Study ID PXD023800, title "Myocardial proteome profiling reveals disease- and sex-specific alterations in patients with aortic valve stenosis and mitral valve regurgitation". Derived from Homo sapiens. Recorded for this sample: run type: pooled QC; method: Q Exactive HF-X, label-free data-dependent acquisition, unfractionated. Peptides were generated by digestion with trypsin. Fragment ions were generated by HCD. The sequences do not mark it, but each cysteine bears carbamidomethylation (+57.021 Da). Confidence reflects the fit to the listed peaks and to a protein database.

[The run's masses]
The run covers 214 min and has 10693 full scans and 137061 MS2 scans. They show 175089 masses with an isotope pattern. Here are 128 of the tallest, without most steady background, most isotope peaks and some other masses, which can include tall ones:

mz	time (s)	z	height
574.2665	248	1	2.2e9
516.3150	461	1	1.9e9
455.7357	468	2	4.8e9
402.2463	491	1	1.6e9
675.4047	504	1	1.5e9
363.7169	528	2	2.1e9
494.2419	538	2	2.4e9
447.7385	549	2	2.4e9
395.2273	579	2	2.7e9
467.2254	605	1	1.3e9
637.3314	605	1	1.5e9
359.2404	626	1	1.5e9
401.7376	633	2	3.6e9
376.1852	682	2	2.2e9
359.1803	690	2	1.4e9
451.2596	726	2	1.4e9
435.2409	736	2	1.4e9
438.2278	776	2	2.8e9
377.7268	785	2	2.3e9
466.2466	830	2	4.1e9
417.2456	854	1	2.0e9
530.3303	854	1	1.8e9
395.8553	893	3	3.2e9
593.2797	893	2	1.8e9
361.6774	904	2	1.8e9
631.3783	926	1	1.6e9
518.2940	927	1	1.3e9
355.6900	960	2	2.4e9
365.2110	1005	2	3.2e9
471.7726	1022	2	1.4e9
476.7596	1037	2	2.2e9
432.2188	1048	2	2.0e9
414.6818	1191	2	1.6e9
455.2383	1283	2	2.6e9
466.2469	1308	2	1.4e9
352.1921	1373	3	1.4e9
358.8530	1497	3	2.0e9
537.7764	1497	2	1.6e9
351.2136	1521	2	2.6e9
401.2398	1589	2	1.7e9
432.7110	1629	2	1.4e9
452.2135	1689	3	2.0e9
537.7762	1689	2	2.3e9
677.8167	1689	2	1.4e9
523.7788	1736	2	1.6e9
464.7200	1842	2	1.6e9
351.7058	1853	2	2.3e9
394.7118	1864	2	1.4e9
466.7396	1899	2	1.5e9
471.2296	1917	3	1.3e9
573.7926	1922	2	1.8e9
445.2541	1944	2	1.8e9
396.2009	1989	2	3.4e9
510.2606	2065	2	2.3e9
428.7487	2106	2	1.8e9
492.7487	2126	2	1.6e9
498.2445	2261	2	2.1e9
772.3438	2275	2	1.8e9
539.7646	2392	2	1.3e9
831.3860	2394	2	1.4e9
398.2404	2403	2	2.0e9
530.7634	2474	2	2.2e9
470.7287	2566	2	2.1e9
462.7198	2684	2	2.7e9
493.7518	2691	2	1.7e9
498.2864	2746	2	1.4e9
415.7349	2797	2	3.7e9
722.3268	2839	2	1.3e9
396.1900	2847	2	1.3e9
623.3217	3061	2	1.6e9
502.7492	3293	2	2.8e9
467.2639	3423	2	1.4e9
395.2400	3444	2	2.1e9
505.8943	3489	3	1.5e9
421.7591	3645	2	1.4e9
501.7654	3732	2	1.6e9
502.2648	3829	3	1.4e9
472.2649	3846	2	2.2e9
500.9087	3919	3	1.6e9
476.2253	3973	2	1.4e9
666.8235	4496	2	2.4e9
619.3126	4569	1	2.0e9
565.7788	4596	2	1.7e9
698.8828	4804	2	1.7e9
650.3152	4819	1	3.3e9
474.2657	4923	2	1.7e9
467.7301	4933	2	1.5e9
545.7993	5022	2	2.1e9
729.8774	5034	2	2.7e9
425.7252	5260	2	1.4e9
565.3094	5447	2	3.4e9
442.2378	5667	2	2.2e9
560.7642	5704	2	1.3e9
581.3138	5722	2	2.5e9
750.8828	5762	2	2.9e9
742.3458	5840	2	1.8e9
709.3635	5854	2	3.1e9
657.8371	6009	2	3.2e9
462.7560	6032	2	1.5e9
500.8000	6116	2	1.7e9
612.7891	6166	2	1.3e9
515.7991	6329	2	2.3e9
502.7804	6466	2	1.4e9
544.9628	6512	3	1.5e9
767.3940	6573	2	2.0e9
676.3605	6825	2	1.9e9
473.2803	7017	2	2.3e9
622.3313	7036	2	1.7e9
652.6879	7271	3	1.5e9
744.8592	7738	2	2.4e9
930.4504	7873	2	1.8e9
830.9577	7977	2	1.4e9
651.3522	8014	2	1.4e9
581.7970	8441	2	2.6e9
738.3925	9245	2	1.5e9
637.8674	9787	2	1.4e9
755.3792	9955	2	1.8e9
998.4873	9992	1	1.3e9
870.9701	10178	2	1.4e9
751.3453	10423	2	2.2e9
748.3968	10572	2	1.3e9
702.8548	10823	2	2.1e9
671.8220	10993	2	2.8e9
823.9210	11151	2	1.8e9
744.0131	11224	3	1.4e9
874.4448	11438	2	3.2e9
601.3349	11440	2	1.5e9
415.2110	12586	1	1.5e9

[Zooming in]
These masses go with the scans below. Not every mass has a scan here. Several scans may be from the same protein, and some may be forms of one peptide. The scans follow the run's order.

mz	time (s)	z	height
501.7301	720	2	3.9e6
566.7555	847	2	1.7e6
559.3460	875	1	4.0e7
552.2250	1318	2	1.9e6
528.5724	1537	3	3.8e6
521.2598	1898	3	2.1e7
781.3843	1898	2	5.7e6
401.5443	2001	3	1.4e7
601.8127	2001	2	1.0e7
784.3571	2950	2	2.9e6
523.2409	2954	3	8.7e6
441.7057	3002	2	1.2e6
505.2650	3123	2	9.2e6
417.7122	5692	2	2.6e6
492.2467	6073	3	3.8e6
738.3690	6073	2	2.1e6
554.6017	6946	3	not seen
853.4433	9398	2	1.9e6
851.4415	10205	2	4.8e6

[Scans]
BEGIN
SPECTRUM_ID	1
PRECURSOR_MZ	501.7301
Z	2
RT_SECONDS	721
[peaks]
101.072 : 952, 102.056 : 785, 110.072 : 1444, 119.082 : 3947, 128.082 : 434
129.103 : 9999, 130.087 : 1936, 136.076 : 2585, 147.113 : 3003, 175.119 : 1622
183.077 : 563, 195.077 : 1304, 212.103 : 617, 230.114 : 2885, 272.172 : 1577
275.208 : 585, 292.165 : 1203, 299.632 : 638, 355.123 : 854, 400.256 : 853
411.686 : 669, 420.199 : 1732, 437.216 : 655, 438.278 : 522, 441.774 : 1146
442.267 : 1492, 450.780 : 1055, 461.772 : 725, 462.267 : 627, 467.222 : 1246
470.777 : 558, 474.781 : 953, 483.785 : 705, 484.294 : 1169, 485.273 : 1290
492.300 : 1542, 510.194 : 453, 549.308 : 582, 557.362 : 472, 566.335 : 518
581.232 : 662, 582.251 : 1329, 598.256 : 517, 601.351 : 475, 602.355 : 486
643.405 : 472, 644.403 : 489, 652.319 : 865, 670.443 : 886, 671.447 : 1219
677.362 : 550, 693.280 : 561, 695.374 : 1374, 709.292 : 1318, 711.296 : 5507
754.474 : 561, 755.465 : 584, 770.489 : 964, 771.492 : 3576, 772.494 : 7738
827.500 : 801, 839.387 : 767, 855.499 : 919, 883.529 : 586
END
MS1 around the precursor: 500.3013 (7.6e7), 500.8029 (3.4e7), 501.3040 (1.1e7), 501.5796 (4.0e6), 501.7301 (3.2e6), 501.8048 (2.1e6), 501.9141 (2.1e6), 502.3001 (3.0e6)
Possible sequences:
#1 YKEDYER (99%)
Protein: Nebulin-related-anchoring protein (NRAP, Q86VF7)
Peak labels:
y1+: 175.119
y3+: 467.222
y4+: 582.251
y5+: 711.296
y6+: 839.387
y6++: 420.199
b2+: 292.165
y5-H2O+: 693.280
y6-NH3++: 411.686
immonium E: 102.056
immonium Y: 136.076

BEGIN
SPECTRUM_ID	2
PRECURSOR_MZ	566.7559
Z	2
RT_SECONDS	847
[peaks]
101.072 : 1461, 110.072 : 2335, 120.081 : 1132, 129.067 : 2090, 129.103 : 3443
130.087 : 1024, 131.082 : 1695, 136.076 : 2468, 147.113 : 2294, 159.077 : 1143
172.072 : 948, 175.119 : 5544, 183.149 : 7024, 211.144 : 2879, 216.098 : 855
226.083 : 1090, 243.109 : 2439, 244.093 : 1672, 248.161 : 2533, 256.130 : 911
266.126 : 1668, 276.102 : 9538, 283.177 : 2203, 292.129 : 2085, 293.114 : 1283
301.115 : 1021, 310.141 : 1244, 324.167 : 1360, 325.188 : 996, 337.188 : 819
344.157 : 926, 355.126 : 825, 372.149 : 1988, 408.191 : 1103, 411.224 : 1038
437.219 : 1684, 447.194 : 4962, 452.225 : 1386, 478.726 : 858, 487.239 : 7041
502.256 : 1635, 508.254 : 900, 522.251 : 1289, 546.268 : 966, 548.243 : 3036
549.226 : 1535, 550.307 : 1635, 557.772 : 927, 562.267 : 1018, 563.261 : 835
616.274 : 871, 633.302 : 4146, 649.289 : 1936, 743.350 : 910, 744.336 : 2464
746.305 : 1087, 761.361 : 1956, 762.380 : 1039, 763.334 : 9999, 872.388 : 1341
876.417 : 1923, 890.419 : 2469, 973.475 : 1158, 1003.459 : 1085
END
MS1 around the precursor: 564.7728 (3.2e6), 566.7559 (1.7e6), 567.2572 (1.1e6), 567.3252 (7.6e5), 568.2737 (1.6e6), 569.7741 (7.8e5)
Possible sequences:
#1 AGNEQSVHQY (99%)
Protein: Nebulin-related-anchoring protein (NRAP, Q86VF7)
Peak labels:
y2+: 310.141
y3+: 447.194
y4+: 546.268
y5+: 633.302
y6+: 761.361
b2+: 129.067
b3+: 243.109
b4+: 372.149
y2-H2O+: 292.129
y2-NH3+: 293.114
y5-NH3+: 616.274
y6-H2O+: 743.350
y6-NH3+: 744.336
y7-H2O+: 872.388
b3-NH3+: 226.083
b4-NH3+: 355.126
a2+: 101.072
a4+: 344.157
internal GNE: 301.115
internal SVH: 324.167
internal QSVH: 452.225
immonium H: 110.072
immonium Y: 136.076

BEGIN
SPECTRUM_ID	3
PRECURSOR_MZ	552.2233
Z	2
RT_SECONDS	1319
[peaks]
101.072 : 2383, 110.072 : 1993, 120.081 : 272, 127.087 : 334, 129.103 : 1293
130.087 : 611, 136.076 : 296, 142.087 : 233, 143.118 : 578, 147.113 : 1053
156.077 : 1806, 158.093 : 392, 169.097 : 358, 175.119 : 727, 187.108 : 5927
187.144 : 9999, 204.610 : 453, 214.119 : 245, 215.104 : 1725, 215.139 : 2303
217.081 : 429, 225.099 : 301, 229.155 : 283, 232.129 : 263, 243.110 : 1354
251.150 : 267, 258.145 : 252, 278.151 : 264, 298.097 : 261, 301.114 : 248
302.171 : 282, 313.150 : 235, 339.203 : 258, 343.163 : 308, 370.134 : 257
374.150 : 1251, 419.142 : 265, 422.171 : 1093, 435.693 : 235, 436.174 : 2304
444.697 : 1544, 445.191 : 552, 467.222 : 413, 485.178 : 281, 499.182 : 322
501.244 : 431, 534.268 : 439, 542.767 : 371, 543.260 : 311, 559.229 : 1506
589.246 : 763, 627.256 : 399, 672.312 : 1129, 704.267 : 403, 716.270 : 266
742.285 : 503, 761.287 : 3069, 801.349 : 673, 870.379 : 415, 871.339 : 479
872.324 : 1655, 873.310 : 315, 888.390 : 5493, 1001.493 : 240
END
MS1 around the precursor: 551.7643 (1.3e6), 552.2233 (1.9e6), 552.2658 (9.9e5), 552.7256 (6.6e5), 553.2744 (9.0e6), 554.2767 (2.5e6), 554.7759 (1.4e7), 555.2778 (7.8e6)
Possible sequences:
#1 DVQGDSQMSH (99%)
Protein: Nebulin-related-anchoring protein (NRAP, Q86VF7)
Peak labels:
y1+: 156.077
y2+: 243.110
y3+: 374.150
y5+: 589.246
y6+: 704.267
y7+: 761.287
b2+: 215.104
b3+: 343.163
y2-H2O+: 225.099
y4-NH3+: 485.178
y8-H2O+: 871.339
y8-NH3+: 872.324
y8-H2O++: 436.174
a2+: 187.108
internal QGD: 301.114
immonium Q: 101.072
immonium H: 110.072

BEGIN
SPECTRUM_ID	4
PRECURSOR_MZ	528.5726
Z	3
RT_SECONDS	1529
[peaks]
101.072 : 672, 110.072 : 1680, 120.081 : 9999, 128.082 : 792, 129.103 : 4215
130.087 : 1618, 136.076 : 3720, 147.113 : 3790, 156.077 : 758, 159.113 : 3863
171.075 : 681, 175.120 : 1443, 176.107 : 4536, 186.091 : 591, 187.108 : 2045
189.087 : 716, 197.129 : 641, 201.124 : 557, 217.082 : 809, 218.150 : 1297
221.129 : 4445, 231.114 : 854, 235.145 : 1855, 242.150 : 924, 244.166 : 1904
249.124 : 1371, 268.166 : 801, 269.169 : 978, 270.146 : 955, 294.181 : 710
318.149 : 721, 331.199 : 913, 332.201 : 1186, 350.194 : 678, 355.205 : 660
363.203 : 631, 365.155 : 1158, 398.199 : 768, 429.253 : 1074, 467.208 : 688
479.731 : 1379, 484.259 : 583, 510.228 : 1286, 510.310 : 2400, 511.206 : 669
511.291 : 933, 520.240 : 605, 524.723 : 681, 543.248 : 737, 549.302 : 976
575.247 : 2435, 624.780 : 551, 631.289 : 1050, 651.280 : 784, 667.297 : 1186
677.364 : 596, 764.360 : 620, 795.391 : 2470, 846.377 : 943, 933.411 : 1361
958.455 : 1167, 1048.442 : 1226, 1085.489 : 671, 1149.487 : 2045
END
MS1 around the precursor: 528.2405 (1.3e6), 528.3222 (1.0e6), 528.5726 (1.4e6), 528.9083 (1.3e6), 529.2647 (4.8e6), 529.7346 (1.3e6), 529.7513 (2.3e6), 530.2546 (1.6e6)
Possible sequences:
#1 FTSVTDSSQM(+15.99)EHAK (99%)
Protein: Nebulin-related-anchoring protein (NRAP, Q86VF7)
Peak labels:
y1+: 147.113
y2+: 218.150
y5+: 631.289
y7+: 846.377
y8+: 933.411
y8++: 467.208
y9+: 1048.442
y9++: 524.723
y10+: 1149.487
y10++: 575.247
y11++: 624.780
b2+: 249.124
y1-H2O+: 129.103
y1-NH3+: 130.087
y2-NH3+: 201.124
y10-CH4SO+: 1085.489
y10-CH4SO++: 543.248
b2-H2O+: 231.114
b3-H2O+: 318.149
a2+: 221.129
internal SV-CO: 159.113
internal TS-H2O: 171.075
internal SV: 187.108
internal TS: 189.087
internal TD: 217.082
immonium Q: 101.072
immonium H: 110.072
immonium F: 120.081

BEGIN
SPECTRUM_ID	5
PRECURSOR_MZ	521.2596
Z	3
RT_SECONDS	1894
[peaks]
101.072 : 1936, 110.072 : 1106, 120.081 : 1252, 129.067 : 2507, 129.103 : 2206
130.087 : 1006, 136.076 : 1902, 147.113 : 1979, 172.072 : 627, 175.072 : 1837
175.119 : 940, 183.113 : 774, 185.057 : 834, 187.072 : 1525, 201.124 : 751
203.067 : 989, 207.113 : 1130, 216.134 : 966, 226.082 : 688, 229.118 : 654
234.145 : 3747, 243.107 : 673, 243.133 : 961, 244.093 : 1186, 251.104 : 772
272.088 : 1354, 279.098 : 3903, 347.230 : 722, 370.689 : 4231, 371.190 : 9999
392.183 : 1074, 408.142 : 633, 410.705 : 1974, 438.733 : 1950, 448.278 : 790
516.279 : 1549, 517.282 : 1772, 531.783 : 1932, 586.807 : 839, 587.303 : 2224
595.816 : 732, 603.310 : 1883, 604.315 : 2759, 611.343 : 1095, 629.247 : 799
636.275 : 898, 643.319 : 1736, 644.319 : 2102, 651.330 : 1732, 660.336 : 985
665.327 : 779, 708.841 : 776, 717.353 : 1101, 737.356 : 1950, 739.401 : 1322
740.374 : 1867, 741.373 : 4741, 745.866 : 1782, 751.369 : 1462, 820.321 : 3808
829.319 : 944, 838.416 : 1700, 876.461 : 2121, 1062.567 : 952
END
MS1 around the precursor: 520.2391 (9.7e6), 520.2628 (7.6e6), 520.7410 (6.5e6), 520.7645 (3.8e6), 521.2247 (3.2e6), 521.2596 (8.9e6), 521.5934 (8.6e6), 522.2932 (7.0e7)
Relative to scan 2, this peptide measures about 429.26 Da heavier. Recurring here: that scan's b2+ and b3+. Moved by the same mass: that scan's y2+ to 739.401 (y6+ here), y3+ to 876.461 (y7+ here), y5+ to 1062.567 (y9+ here).
Possible sequences:
#1 AGNEQSVHQYTISK (99%)
Protein: Nebulin-related-anchoring protein (NRAP, Q86VF7)
Peak labels:
y1+: 147.113
y2+: 234.145
y3+: 347.230
y4+: 448.278
y5+: 611.343
y6+: 739.401
y7+: 876.461
y7++: 438.733
y9+: 1062.567
y9++: 531.783
y10++: 595.816
y11++: 660.336
y12++: 717.353
y13++: 745.866
b2+: 129.067
b3+: 243.107
y1-H2O+: 129.103
y1-NH3+: 130.087
y2-H2O+: 216.134
y10-H2O++: 586.807
y10-NH3++: 587.303
y11-H2O++: 651.330
y12-NH3++: 708.841
y13-NH3++: 737.356
b3-NH3+: 226.082
a2+: 101.072
immonium H: 110.072
immonium Y: 136.076

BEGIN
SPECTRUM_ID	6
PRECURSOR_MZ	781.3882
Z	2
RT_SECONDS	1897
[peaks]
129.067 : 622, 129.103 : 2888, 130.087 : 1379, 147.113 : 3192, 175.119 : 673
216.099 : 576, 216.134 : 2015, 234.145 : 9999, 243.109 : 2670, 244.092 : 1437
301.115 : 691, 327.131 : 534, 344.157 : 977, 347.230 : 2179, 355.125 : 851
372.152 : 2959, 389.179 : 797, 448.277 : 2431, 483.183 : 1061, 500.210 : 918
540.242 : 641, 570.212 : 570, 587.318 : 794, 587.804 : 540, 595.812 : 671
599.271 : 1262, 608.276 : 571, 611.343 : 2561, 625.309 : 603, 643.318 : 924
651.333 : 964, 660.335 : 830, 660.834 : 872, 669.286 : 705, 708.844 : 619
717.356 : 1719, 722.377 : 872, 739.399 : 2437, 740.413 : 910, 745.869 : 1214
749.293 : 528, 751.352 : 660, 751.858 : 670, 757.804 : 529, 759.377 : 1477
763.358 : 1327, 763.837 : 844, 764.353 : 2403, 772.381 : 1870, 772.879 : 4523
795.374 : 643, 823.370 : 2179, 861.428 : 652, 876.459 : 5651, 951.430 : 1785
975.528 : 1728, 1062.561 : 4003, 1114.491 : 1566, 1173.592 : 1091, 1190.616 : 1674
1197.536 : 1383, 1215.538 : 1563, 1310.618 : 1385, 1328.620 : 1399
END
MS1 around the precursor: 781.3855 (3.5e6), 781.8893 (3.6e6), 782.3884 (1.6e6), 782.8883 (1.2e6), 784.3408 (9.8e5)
Same neutral mass as scan 5, in a different charge state and at about the same time. Recurring here: scan 5's y5+, y6+, y7+, y9+, y10++, y11++, y12++ and y13++.
Possible sequences:
#1 AGNEQSVHQYTISK (99%)
Protein: Nebulin-related-anchoring protein (NRAP, Q86VF7)
Peak labels:
y1+: 147.113
y2+: 234.145
y3+: 347.230
y4+: 448.277
y5+: 611.343
y6+: 739.399
y7+: 876.459
y8+: 975.528
y9+: 1062.561
y10+: 1190.616
y10++: 595.812
y11++: 660.335
y12++: 717.356
y13++: 745.869
b2+: 129.067
b3+: 243.109
b4+: 372.152
b5+: 500.210
b8+: 823.370
b9+: 951.430
b10+: 1114.491
b11+: 1215.538
b11++: 608.276
b12+: 1328.620
y1-H2O+: 129.103
y1-NH3+: 130.087
y2-H2O+: 216.134
y6-NH3+: 722.377
y10-NH3+: 1173.592
y11-H2O++: 651.333
y12-NH3++: 708.844
b4-NH3+: 355.125
b5-NH3+: 483.183
b6-NH3+: 570.212
b7-NH3+: 669.286
b11-H2O+: 1197.536
b11-H2O++: 599.271
b12-H2O+: 1310.618
a4+: 344.157
a8+: 795.374
parent-H2O++: 772.381
parent-NH3++: 772.879
internal QS: 216.099
internal NE: 244.092
internal GNE: 301.115
y11++ 13C: 660.834

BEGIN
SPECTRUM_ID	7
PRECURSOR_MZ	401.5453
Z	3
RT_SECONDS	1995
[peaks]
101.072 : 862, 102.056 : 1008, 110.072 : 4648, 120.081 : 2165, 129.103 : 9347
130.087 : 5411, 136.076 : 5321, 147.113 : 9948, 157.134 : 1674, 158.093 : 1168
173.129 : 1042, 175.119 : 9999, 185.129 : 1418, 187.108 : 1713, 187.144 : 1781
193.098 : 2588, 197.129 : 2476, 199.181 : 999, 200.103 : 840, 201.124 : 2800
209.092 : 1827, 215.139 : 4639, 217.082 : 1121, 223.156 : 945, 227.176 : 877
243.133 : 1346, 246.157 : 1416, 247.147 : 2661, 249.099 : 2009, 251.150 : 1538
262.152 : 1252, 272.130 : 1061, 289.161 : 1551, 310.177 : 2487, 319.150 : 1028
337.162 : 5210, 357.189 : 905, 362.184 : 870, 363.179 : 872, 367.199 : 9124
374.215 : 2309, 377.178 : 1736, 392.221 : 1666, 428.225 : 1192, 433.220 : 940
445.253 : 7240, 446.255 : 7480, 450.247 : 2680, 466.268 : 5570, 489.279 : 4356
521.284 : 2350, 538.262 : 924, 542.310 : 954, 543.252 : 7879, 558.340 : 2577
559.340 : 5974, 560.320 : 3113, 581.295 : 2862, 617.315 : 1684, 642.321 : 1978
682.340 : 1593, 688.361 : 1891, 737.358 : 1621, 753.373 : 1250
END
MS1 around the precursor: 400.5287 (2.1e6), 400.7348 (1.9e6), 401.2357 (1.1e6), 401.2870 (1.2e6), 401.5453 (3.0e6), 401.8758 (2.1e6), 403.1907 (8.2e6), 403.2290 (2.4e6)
Possible sequences:
#1 AQHLATDVGYK (99%)
Protein: Nebulin-related-anchoring protein (NRAP, Q86VF7)
Peak labels:
y1+: 147.113
y2+: 310.177
y3+: 367.199
y4+: 466.268
y5+: 581.295
y6+: 682.340
y7+: 753.373
b2+: 200.103
b3+: 337.162
b4+: 450.247
b5+: 521.284
b7+: 737.358
y1-H2O+: 129.103
y1-NH3+: 130.087
b3-H2O+: 319.150
b4-NH3+: 433.220
immonium Q: 101.072
immonium H: 110.072
immonium Y: 136.076

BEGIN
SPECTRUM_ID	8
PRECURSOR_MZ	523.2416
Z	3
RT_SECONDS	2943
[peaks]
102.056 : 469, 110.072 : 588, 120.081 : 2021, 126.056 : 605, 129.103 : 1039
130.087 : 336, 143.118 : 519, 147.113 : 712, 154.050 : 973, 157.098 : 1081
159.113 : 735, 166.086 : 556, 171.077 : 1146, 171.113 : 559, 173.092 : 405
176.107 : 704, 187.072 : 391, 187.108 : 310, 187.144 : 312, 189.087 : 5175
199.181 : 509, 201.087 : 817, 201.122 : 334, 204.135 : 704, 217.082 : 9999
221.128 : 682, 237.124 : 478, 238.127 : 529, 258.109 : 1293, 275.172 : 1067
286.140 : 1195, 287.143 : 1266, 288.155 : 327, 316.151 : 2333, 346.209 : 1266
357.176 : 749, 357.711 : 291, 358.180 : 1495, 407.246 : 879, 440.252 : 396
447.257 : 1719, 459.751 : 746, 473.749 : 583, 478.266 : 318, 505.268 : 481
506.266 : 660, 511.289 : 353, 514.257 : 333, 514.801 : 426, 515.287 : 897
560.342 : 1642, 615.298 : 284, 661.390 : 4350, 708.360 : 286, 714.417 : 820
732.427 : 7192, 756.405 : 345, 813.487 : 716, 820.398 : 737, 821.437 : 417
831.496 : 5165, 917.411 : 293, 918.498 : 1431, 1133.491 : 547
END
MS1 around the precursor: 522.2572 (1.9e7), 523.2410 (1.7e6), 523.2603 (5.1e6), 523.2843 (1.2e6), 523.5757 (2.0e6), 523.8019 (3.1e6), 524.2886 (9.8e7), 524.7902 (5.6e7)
Against scan 4, this peptide measures about 15.99 Da lighter. The peaks in common include that scan's y1+. Moved by the same mass: scan 4's y5+ to 615.298, y8+ to 917.411, y10+ to 1133.491.
Possible sequences:
#1 FTSVTDSSQMEHAK (90%)
Protein: Nebulin-related-anchoring protein (NRAP, Q86VF7)
Peak labels:
y1+: 147.113
y5+: 615.298
y8+: 917.411
y10+: 1133.491
y1-H2O+: 129.103
y1-NH3+: 130.087
y2-NH3+: 201.122
a2+: 221.128
immonium E: 102.056
immonium H: 110.072
immonium F: 120.081
Apparently also in the isolation window: KPLETPSFK [z=2] - y4+ 478.266, y6+ 708.360, y7+ 821.437, y8+ 918.498

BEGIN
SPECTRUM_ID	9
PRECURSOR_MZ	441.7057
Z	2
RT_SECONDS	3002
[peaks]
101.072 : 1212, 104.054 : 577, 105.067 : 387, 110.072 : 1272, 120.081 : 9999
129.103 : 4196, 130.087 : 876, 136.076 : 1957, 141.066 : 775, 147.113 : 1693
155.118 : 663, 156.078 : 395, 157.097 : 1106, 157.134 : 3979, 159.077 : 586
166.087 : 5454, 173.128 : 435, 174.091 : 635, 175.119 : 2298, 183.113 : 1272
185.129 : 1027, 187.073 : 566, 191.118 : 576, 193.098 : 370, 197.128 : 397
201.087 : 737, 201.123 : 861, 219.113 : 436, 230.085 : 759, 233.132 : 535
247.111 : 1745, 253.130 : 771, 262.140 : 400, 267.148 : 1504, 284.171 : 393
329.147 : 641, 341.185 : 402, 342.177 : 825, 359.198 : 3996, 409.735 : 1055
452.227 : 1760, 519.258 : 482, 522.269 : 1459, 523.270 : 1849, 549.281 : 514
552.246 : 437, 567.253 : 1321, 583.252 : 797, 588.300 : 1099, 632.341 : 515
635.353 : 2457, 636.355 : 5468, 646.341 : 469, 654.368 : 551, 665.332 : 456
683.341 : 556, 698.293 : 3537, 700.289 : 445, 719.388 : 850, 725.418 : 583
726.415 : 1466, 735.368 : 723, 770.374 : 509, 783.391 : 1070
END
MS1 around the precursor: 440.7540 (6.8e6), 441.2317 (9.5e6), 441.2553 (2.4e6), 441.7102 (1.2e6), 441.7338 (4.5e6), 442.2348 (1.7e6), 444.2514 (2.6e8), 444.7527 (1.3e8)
Possible sequences:
#1 ADLAW(+31.99)M(+15.99)K (30%)
#2 something unlisted (70%)
Protein: Nebulin-related-anchoring protein (NRAP, Q86VF7), if the peptide is right
Peak labels:
y1+: 147.113
y4+: 583.252
b2+: 187.073
y1-H2O+: 129.103
y1-NH3+: 130.087
y4-CH4SO+: 519.258
y5-CH4SO+: 632.341
a2+: 159.077
immonium M: 104.054

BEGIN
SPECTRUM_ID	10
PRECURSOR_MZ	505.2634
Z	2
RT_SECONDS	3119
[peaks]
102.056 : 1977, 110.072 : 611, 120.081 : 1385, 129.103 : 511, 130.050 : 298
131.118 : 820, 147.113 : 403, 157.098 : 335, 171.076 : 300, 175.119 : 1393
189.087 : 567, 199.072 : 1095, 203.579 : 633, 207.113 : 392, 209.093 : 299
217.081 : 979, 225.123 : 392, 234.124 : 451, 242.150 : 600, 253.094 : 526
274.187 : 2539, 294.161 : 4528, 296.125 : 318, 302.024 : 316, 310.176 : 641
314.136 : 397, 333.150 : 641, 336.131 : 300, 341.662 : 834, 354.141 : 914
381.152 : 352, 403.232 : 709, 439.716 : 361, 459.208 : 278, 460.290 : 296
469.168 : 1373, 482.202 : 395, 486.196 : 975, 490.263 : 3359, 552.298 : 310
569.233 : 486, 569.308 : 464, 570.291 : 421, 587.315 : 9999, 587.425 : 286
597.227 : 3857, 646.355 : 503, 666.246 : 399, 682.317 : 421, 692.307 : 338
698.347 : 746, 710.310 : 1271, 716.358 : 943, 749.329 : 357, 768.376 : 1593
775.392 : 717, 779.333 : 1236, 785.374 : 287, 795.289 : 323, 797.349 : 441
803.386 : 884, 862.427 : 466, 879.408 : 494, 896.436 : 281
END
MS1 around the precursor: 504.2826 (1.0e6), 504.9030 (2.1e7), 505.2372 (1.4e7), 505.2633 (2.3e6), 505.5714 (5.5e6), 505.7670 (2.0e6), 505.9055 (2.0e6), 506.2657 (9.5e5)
Possible sequences:
#1 LQSELEYK (90%)
Protein: Nebulin-related-anchoring protein (NRAP, Q86VF7)
Peak labels:
y1+: 147.113
y2+: 310.176
y4+: 552.298
y6+: 768.376
y7+: 896.436
b2+: 242.150
y1-H2O+: 129.103
y7-NH3+: 879.408
y7-H2O++: 439.716
b2-NH3+: 225.123
immonium E: 102.056
Apparently also in the isolation window: DTHDQLSEPSEVR [z=3] - y1+ 175.119, b2+ 217.081, y2+ 274.187, b3+ 354.141, y3+ 403.232, b4+ 469.168, y4+ 490.263, y5+ 587.315, b5+ 597.227, b6+ 710.310, y6+ 716.358, y7+ 803.386

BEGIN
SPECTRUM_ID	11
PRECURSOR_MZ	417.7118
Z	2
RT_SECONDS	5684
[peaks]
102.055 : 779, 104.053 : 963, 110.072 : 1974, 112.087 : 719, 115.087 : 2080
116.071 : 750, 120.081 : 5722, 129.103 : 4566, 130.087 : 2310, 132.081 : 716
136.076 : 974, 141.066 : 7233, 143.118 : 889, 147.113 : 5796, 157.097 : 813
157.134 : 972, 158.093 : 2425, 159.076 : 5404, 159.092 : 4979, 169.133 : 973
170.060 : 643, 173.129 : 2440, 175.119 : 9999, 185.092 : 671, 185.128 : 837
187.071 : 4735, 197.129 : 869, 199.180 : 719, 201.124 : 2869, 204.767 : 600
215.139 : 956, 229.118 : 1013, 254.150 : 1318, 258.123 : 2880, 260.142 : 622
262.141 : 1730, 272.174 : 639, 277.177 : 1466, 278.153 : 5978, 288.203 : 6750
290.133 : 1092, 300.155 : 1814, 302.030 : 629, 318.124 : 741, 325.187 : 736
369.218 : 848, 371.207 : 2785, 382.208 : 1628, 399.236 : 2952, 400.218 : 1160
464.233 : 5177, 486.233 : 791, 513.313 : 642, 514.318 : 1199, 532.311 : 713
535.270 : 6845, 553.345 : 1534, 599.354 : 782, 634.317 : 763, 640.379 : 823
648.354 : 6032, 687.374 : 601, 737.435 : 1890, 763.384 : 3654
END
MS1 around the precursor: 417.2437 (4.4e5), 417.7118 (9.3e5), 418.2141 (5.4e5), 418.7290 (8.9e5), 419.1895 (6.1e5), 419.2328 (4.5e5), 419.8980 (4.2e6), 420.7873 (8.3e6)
Possible sequences:
#1 ADLAWMK (99%)
Protein: Nebulin-related-anchoring protein (NRAP, Q86VF7)
Peak labels:
y1+: 147.113
y2+: 278.153
y3+: 464.233
y4+: 535.270
y5+: 648.354
y6+: 763.384
b2+: 187.071
b3+: 300.155
y1-H2O+: 129.103
y1-NH3+: 130.087
y2-H2O+: 260.142
a2+: 159.076
internal LAW: 371.207
internal DLAW: 486.233
immonium M: 104.053
immonium W: 159.092

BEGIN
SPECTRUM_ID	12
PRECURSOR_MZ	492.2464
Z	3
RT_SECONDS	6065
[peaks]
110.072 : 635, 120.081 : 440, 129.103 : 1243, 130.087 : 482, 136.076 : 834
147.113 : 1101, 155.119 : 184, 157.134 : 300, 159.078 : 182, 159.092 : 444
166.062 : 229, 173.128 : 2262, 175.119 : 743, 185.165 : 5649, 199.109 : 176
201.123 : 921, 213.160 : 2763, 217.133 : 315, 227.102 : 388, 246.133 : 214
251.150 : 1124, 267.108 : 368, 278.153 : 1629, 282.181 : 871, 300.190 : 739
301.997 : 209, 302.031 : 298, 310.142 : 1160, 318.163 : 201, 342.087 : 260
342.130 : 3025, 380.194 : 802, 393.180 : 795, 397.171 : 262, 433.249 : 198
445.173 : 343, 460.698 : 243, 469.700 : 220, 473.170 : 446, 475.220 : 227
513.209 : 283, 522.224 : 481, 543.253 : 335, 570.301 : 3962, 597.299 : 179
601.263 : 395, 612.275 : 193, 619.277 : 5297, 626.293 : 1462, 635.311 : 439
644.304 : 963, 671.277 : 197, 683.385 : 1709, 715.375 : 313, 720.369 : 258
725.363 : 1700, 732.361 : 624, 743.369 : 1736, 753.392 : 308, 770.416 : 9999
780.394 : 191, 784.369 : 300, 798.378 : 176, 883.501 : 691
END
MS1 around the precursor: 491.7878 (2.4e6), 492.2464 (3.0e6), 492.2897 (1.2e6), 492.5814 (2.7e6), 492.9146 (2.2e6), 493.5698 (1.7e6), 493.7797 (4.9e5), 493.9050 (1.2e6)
Possible sequences:
#1 LHEYTVLPEDMK (99%)
Protein: Nebulin-related-anchoring protein (NRAP, Q86VF7)
Peak labels:
y1+: 147.113
y2+: 278.153
y3+: 393.180
y4+: 522.224
y5+: 619.277
y5++: 310.142
y6+: 732.361
b2+: 251.150
b3+: 380.194
b4+: 543.253
b5+: 644.304
b6+: 743.369
y1-H2O+: 129.103
y1-NH3+: 130.087
y5-H2O+: 601.263
b5-H2O+: 626.293
b6-H2O+: 725.363
a6+: 715.375
internal PED: 342.130
internal PEDM: 473.170
immonium H: 110.072
immonium Y: 136.076

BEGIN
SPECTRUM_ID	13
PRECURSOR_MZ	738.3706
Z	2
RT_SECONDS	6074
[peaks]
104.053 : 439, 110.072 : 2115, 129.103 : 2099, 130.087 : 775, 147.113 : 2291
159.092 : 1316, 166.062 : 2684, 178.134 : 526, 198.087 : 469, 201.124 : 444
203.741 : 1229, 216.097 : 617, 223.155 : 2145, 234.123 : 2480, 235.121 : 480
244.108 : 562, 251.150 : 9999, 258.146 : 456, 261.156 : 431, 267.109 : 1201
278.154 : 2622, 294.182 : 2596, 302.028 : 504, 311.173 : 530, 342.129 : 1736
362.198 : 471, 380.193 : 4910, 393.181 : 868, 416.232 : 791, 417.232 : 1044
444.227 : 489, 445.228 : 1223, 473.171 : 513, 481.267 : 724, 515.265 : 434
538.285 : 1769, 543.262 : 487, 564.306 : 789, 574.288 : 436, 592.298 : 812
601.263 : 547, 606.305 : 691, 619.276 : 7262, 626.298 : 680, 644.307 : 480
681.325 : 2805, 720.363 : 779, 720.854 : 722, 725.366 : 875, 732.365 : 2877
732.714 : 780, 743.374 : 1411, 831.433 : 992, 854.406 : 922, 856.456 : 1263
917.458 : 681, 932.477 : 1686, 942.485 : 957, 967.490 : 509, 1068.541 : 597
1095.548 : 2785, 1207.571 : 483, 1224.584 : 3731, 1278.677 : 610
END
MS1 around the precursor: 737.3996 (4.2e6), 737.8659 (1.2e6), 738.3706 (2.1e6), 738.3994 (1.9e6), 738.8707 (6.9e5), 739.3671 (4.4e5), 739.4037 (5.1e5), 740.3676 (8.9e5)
Possible sequences:
#1 LHEYTVLPEDMK via the M+1 peak (99%)
Protein: Nebulin-related-anchoring protein (NRAP, Q86VF7)
Peak labels:
y1+: 147.113
y2+: 278.154
y3+: 393.181
y5+: 619.276
y6+: 732.365
y7+: 831.433
y8+: 932.477
y9+: 1095.548
y10+: 1224.584
y11++: 681.325
b2+: 251.150
b3+: 380.193
b4+: 543.262
b5+: 644.307
b6+: 743.374
b7+: 856.456
y1-H2O+: 129.103
y1-NH3+: 130.087
y5-H2O+: 601.263
b5-H2O+: 626.298
b6-H2O+: 725.366
a2+: 223.155
a4+: 515.265
internal TV: 201.124
internal HE: 267.109
internal PED: 342.129
internal PEDM: 473.171
immonium M: 104.053
immonium H: 110.072

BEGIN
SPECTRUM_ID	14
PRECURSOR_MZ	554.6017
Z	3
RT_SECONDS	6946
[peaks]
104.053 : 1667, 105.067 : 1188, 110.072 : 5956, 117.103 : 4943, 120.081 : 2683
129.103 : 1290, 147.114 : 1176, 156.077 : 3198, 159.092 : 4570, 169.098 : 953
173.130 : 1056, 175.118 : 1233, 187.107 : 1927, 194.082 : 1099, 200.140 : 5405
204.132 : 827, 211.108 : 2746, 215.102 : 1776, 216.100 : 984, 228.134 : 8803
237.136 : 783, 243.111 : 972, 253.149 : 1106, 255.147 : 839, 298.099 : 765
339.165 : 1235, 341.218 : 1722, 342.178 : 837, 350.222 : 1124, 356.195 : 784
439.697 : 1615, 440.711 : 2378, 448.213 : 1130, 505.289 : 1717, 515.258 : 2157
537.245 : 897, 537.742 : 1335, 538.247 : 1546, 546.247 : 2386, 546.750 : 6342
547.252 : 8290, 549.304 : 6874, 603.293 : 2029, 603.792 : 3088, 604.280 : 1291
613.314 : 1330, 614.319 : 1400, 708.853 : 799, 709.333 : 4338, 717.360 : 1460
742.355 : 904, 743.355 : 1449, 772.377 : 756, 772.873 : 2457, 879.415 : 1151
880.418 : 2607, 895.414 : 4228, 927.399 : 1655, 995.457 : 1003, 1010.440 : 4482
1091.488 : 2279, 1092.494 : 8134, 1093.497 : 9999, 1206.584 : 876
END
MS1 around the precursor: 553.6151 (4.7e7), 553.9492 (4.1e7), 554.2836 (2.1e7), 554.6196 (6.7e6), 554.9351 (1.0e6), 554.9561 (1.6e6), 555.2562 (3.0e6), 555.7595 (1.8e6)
Possible sequences:
#1 SQCHVSLDMVHLVH (50%)
#2 something unlisted (50%)
Protein: Nebulin-related-anchoring protein (NRAP, Q86VF7), if the peptide is right
Peak labels:
y1+: 156.077
y2+: 255.147
y4+: 505.289
y4++: 253.149
b2+: 216.100
b8+: 927.399
y2-H2O+: 237.136
y3-H2O+: 350.222
immonium M: 104.053
immonium H: 110.072

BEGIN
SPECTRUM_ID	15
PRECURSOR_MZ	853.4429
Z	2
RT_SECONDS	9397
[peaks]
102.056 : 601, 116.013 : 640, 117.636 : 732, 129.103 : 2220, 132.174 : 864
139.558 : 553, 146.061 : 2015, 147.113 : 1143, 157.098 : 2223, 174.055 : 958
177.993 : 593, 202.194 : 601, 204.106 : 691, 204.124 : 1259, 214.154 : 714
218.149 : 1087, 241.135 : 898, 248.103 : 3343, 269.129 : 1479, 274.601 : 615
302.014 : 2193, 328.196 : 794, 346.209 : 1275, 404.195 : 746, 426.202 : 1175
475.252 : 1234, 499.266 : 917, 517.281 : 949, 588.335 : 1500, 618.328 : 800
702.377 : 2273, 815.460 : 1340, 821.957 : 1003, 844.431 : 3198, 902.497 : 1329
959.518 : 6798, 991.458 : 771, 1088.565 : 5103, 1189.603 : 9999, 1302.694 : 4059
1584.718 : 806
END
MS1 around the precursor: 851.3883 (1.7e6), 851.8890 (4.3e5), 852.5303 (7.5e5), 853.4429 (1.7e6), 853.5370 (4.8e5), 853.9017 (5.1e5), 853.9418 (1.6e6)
Possible sequences:
#1 GVGW(+3.99)LTEGSLNLEQAK (90%)
Protein: Nebulin-related-anchoring protein (NRAP, Q86VF7)
Peak labels:
y1+: 147.113
y2+: 218.149
y3+: 346.209
y4+: 475.252
y5+: 588.335
y6+: 702.377
y7+: 815.460
y8+: 902.497
y9+: 959.518
y10+: 1088.565
y11+: 1189.603
y12+: 1302.694
b2+: 157.098
b4+: 404.195
b5+: 517.281
b6+: 618.328
y3-H2O+: 328.196
b5-H2O+: 499.266
a2+: 129.103
parent-H2O++: 844.431
internal GW(+3.99): 248.103
immonium E: 102.056

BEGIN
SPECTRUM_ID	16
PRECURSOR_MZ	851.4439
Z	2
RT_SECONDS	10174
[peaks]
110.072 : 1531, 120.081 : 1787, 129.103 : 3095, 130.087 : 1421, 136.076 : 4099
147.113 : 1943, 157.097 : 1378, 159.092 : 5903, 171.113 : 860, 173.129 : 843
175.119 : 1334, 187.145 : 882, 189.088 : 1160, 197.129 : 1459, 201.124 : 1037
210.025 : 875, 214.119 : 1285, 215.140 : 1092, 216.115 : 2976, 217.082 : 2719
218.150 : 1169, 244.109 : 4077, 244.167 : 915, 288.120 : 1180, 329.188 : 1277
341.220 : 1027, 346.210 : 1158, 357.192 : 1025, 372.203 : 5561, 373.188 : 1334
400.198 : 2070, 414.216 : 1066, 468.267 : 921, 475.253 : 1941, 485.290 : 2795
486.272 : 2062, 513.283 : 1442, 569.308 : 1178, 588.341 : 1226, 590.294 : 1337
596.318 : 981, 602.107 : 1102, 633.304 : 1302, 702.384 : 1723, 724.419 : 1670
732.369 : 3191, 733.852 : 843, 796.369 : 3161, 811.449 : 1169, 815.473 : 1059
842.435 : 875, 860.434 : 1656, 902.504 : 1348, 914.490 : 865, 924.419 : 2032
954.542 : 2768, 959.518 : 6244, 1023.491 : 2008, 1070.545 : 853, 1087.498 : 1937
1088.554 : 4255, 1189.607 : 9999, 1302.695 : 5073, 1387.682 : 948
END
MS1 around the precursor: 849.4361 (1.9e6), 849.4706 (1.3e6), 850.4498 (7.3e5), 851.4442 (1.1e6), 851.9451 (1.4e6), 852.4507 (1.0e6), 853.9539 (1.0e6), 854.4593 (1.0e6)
Relative to scan 15, this peptide measures about 4.00 Da lighter. The peaks in common include scan 15's y5+, y6+, y7+, y8+, y9+, y10+, y11+ and y12+. Moved by the same mass: that scan's b4+ to 400.198, b5+ to 513.283.
Possible sequences:
#1 GVGWLTEGSLNLEQAK (99%)
Protein: Nebulin-related-anchoring protein (NRAP, Q86VF7)
Peak labels:
y1+: 147.113
y2+: 218.150
y3+: 346.210
y4+: 475.253
y5+: 588.341
y6+: 702.384
y7+: 815.473
y8+: 902.504
y9+: 959.518
y10+: 1088.554
y11+: 1189.607
y12+: 1302.695
b2+: 157.097
b3+: 214.119
b4+: 400.198
b5+: 513.283
y1-NH3+: 130.087
y2-NH3+: 201.124
y3-NH3+: 329.188
y10-H2O+: 1070.545
b6-H2O+: 596.318
a2+: 129.103
a4+: 372.203
a5+: 485.290
parent-H2O++: 842.435
internal LT-CO: 187.145
internal LT-H2O: 197.129
internal LT: 215.140
internal GW-CO: 216.115
internal GW: 244.109
internal TEG: 288.120
internal LNL: 341.220
internal GWL: 357.192
immonium W: 159.092

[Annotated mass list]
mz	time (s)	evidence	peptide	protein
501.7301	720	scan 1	YKEDYER	NRAP
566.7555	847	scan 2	AGNEQSVHQY	NRAP
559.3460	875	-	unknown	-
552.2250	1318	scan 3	DVQGDSQMSH	NRAP
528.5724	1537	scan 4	FTSVTDSSQM(+15.99)EHAK	NRAP
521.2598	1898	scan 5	AGNEQSVHQYTISK	NRAP
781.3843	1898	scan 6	AGNEQSVHQYTISK	NRAP
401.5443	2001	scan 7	AQHLATDVGYK	NRAP
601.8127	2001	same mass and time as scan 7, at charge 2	AQHLATDVGYK	NRAP
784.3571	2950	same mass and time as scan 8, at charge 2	FTSVTDSSQMEHAK	NRAP
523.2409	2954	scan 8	FTSVTDSSQMEHAK	NRAP
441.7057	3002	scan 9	ADLAW(+31.99)M(+15.99)K (only a guess)	NRAP, if the peptide is right
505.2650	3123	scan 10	LQSELEYK	NRAP
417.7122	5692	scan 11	ADLAWMK	NRAP
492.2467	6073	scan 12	LHEYTVLPEDMK	NRAP
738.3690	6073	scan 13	LHEYTVLPEDMK via the M+1 peak	NRAP
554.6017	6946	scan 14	SQCHVSLDMVHLVH (uncertain)	NRAP, if the peptide is right
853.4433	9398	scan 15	GVGW(+3.99)LTEGSLNLEQAK	NRAP
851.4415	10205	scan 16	GVGWLTEGSLNLEQAK	NRAP

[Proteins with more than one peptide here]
- Scans 1, 2, 3, 4, 5, 6, 7, 8, 10, 11, 12, 13, 15 and 16: 10 peptides of Nebulin-related-anchoring protein (NRAP, Q86VF7). These scans cover residues 656-667, 685-707, 727-740, 753-766, 822-828, 838-847, 854-861 and 886-896 of its 1730 residues. Scans 9 and 14 may belong here too.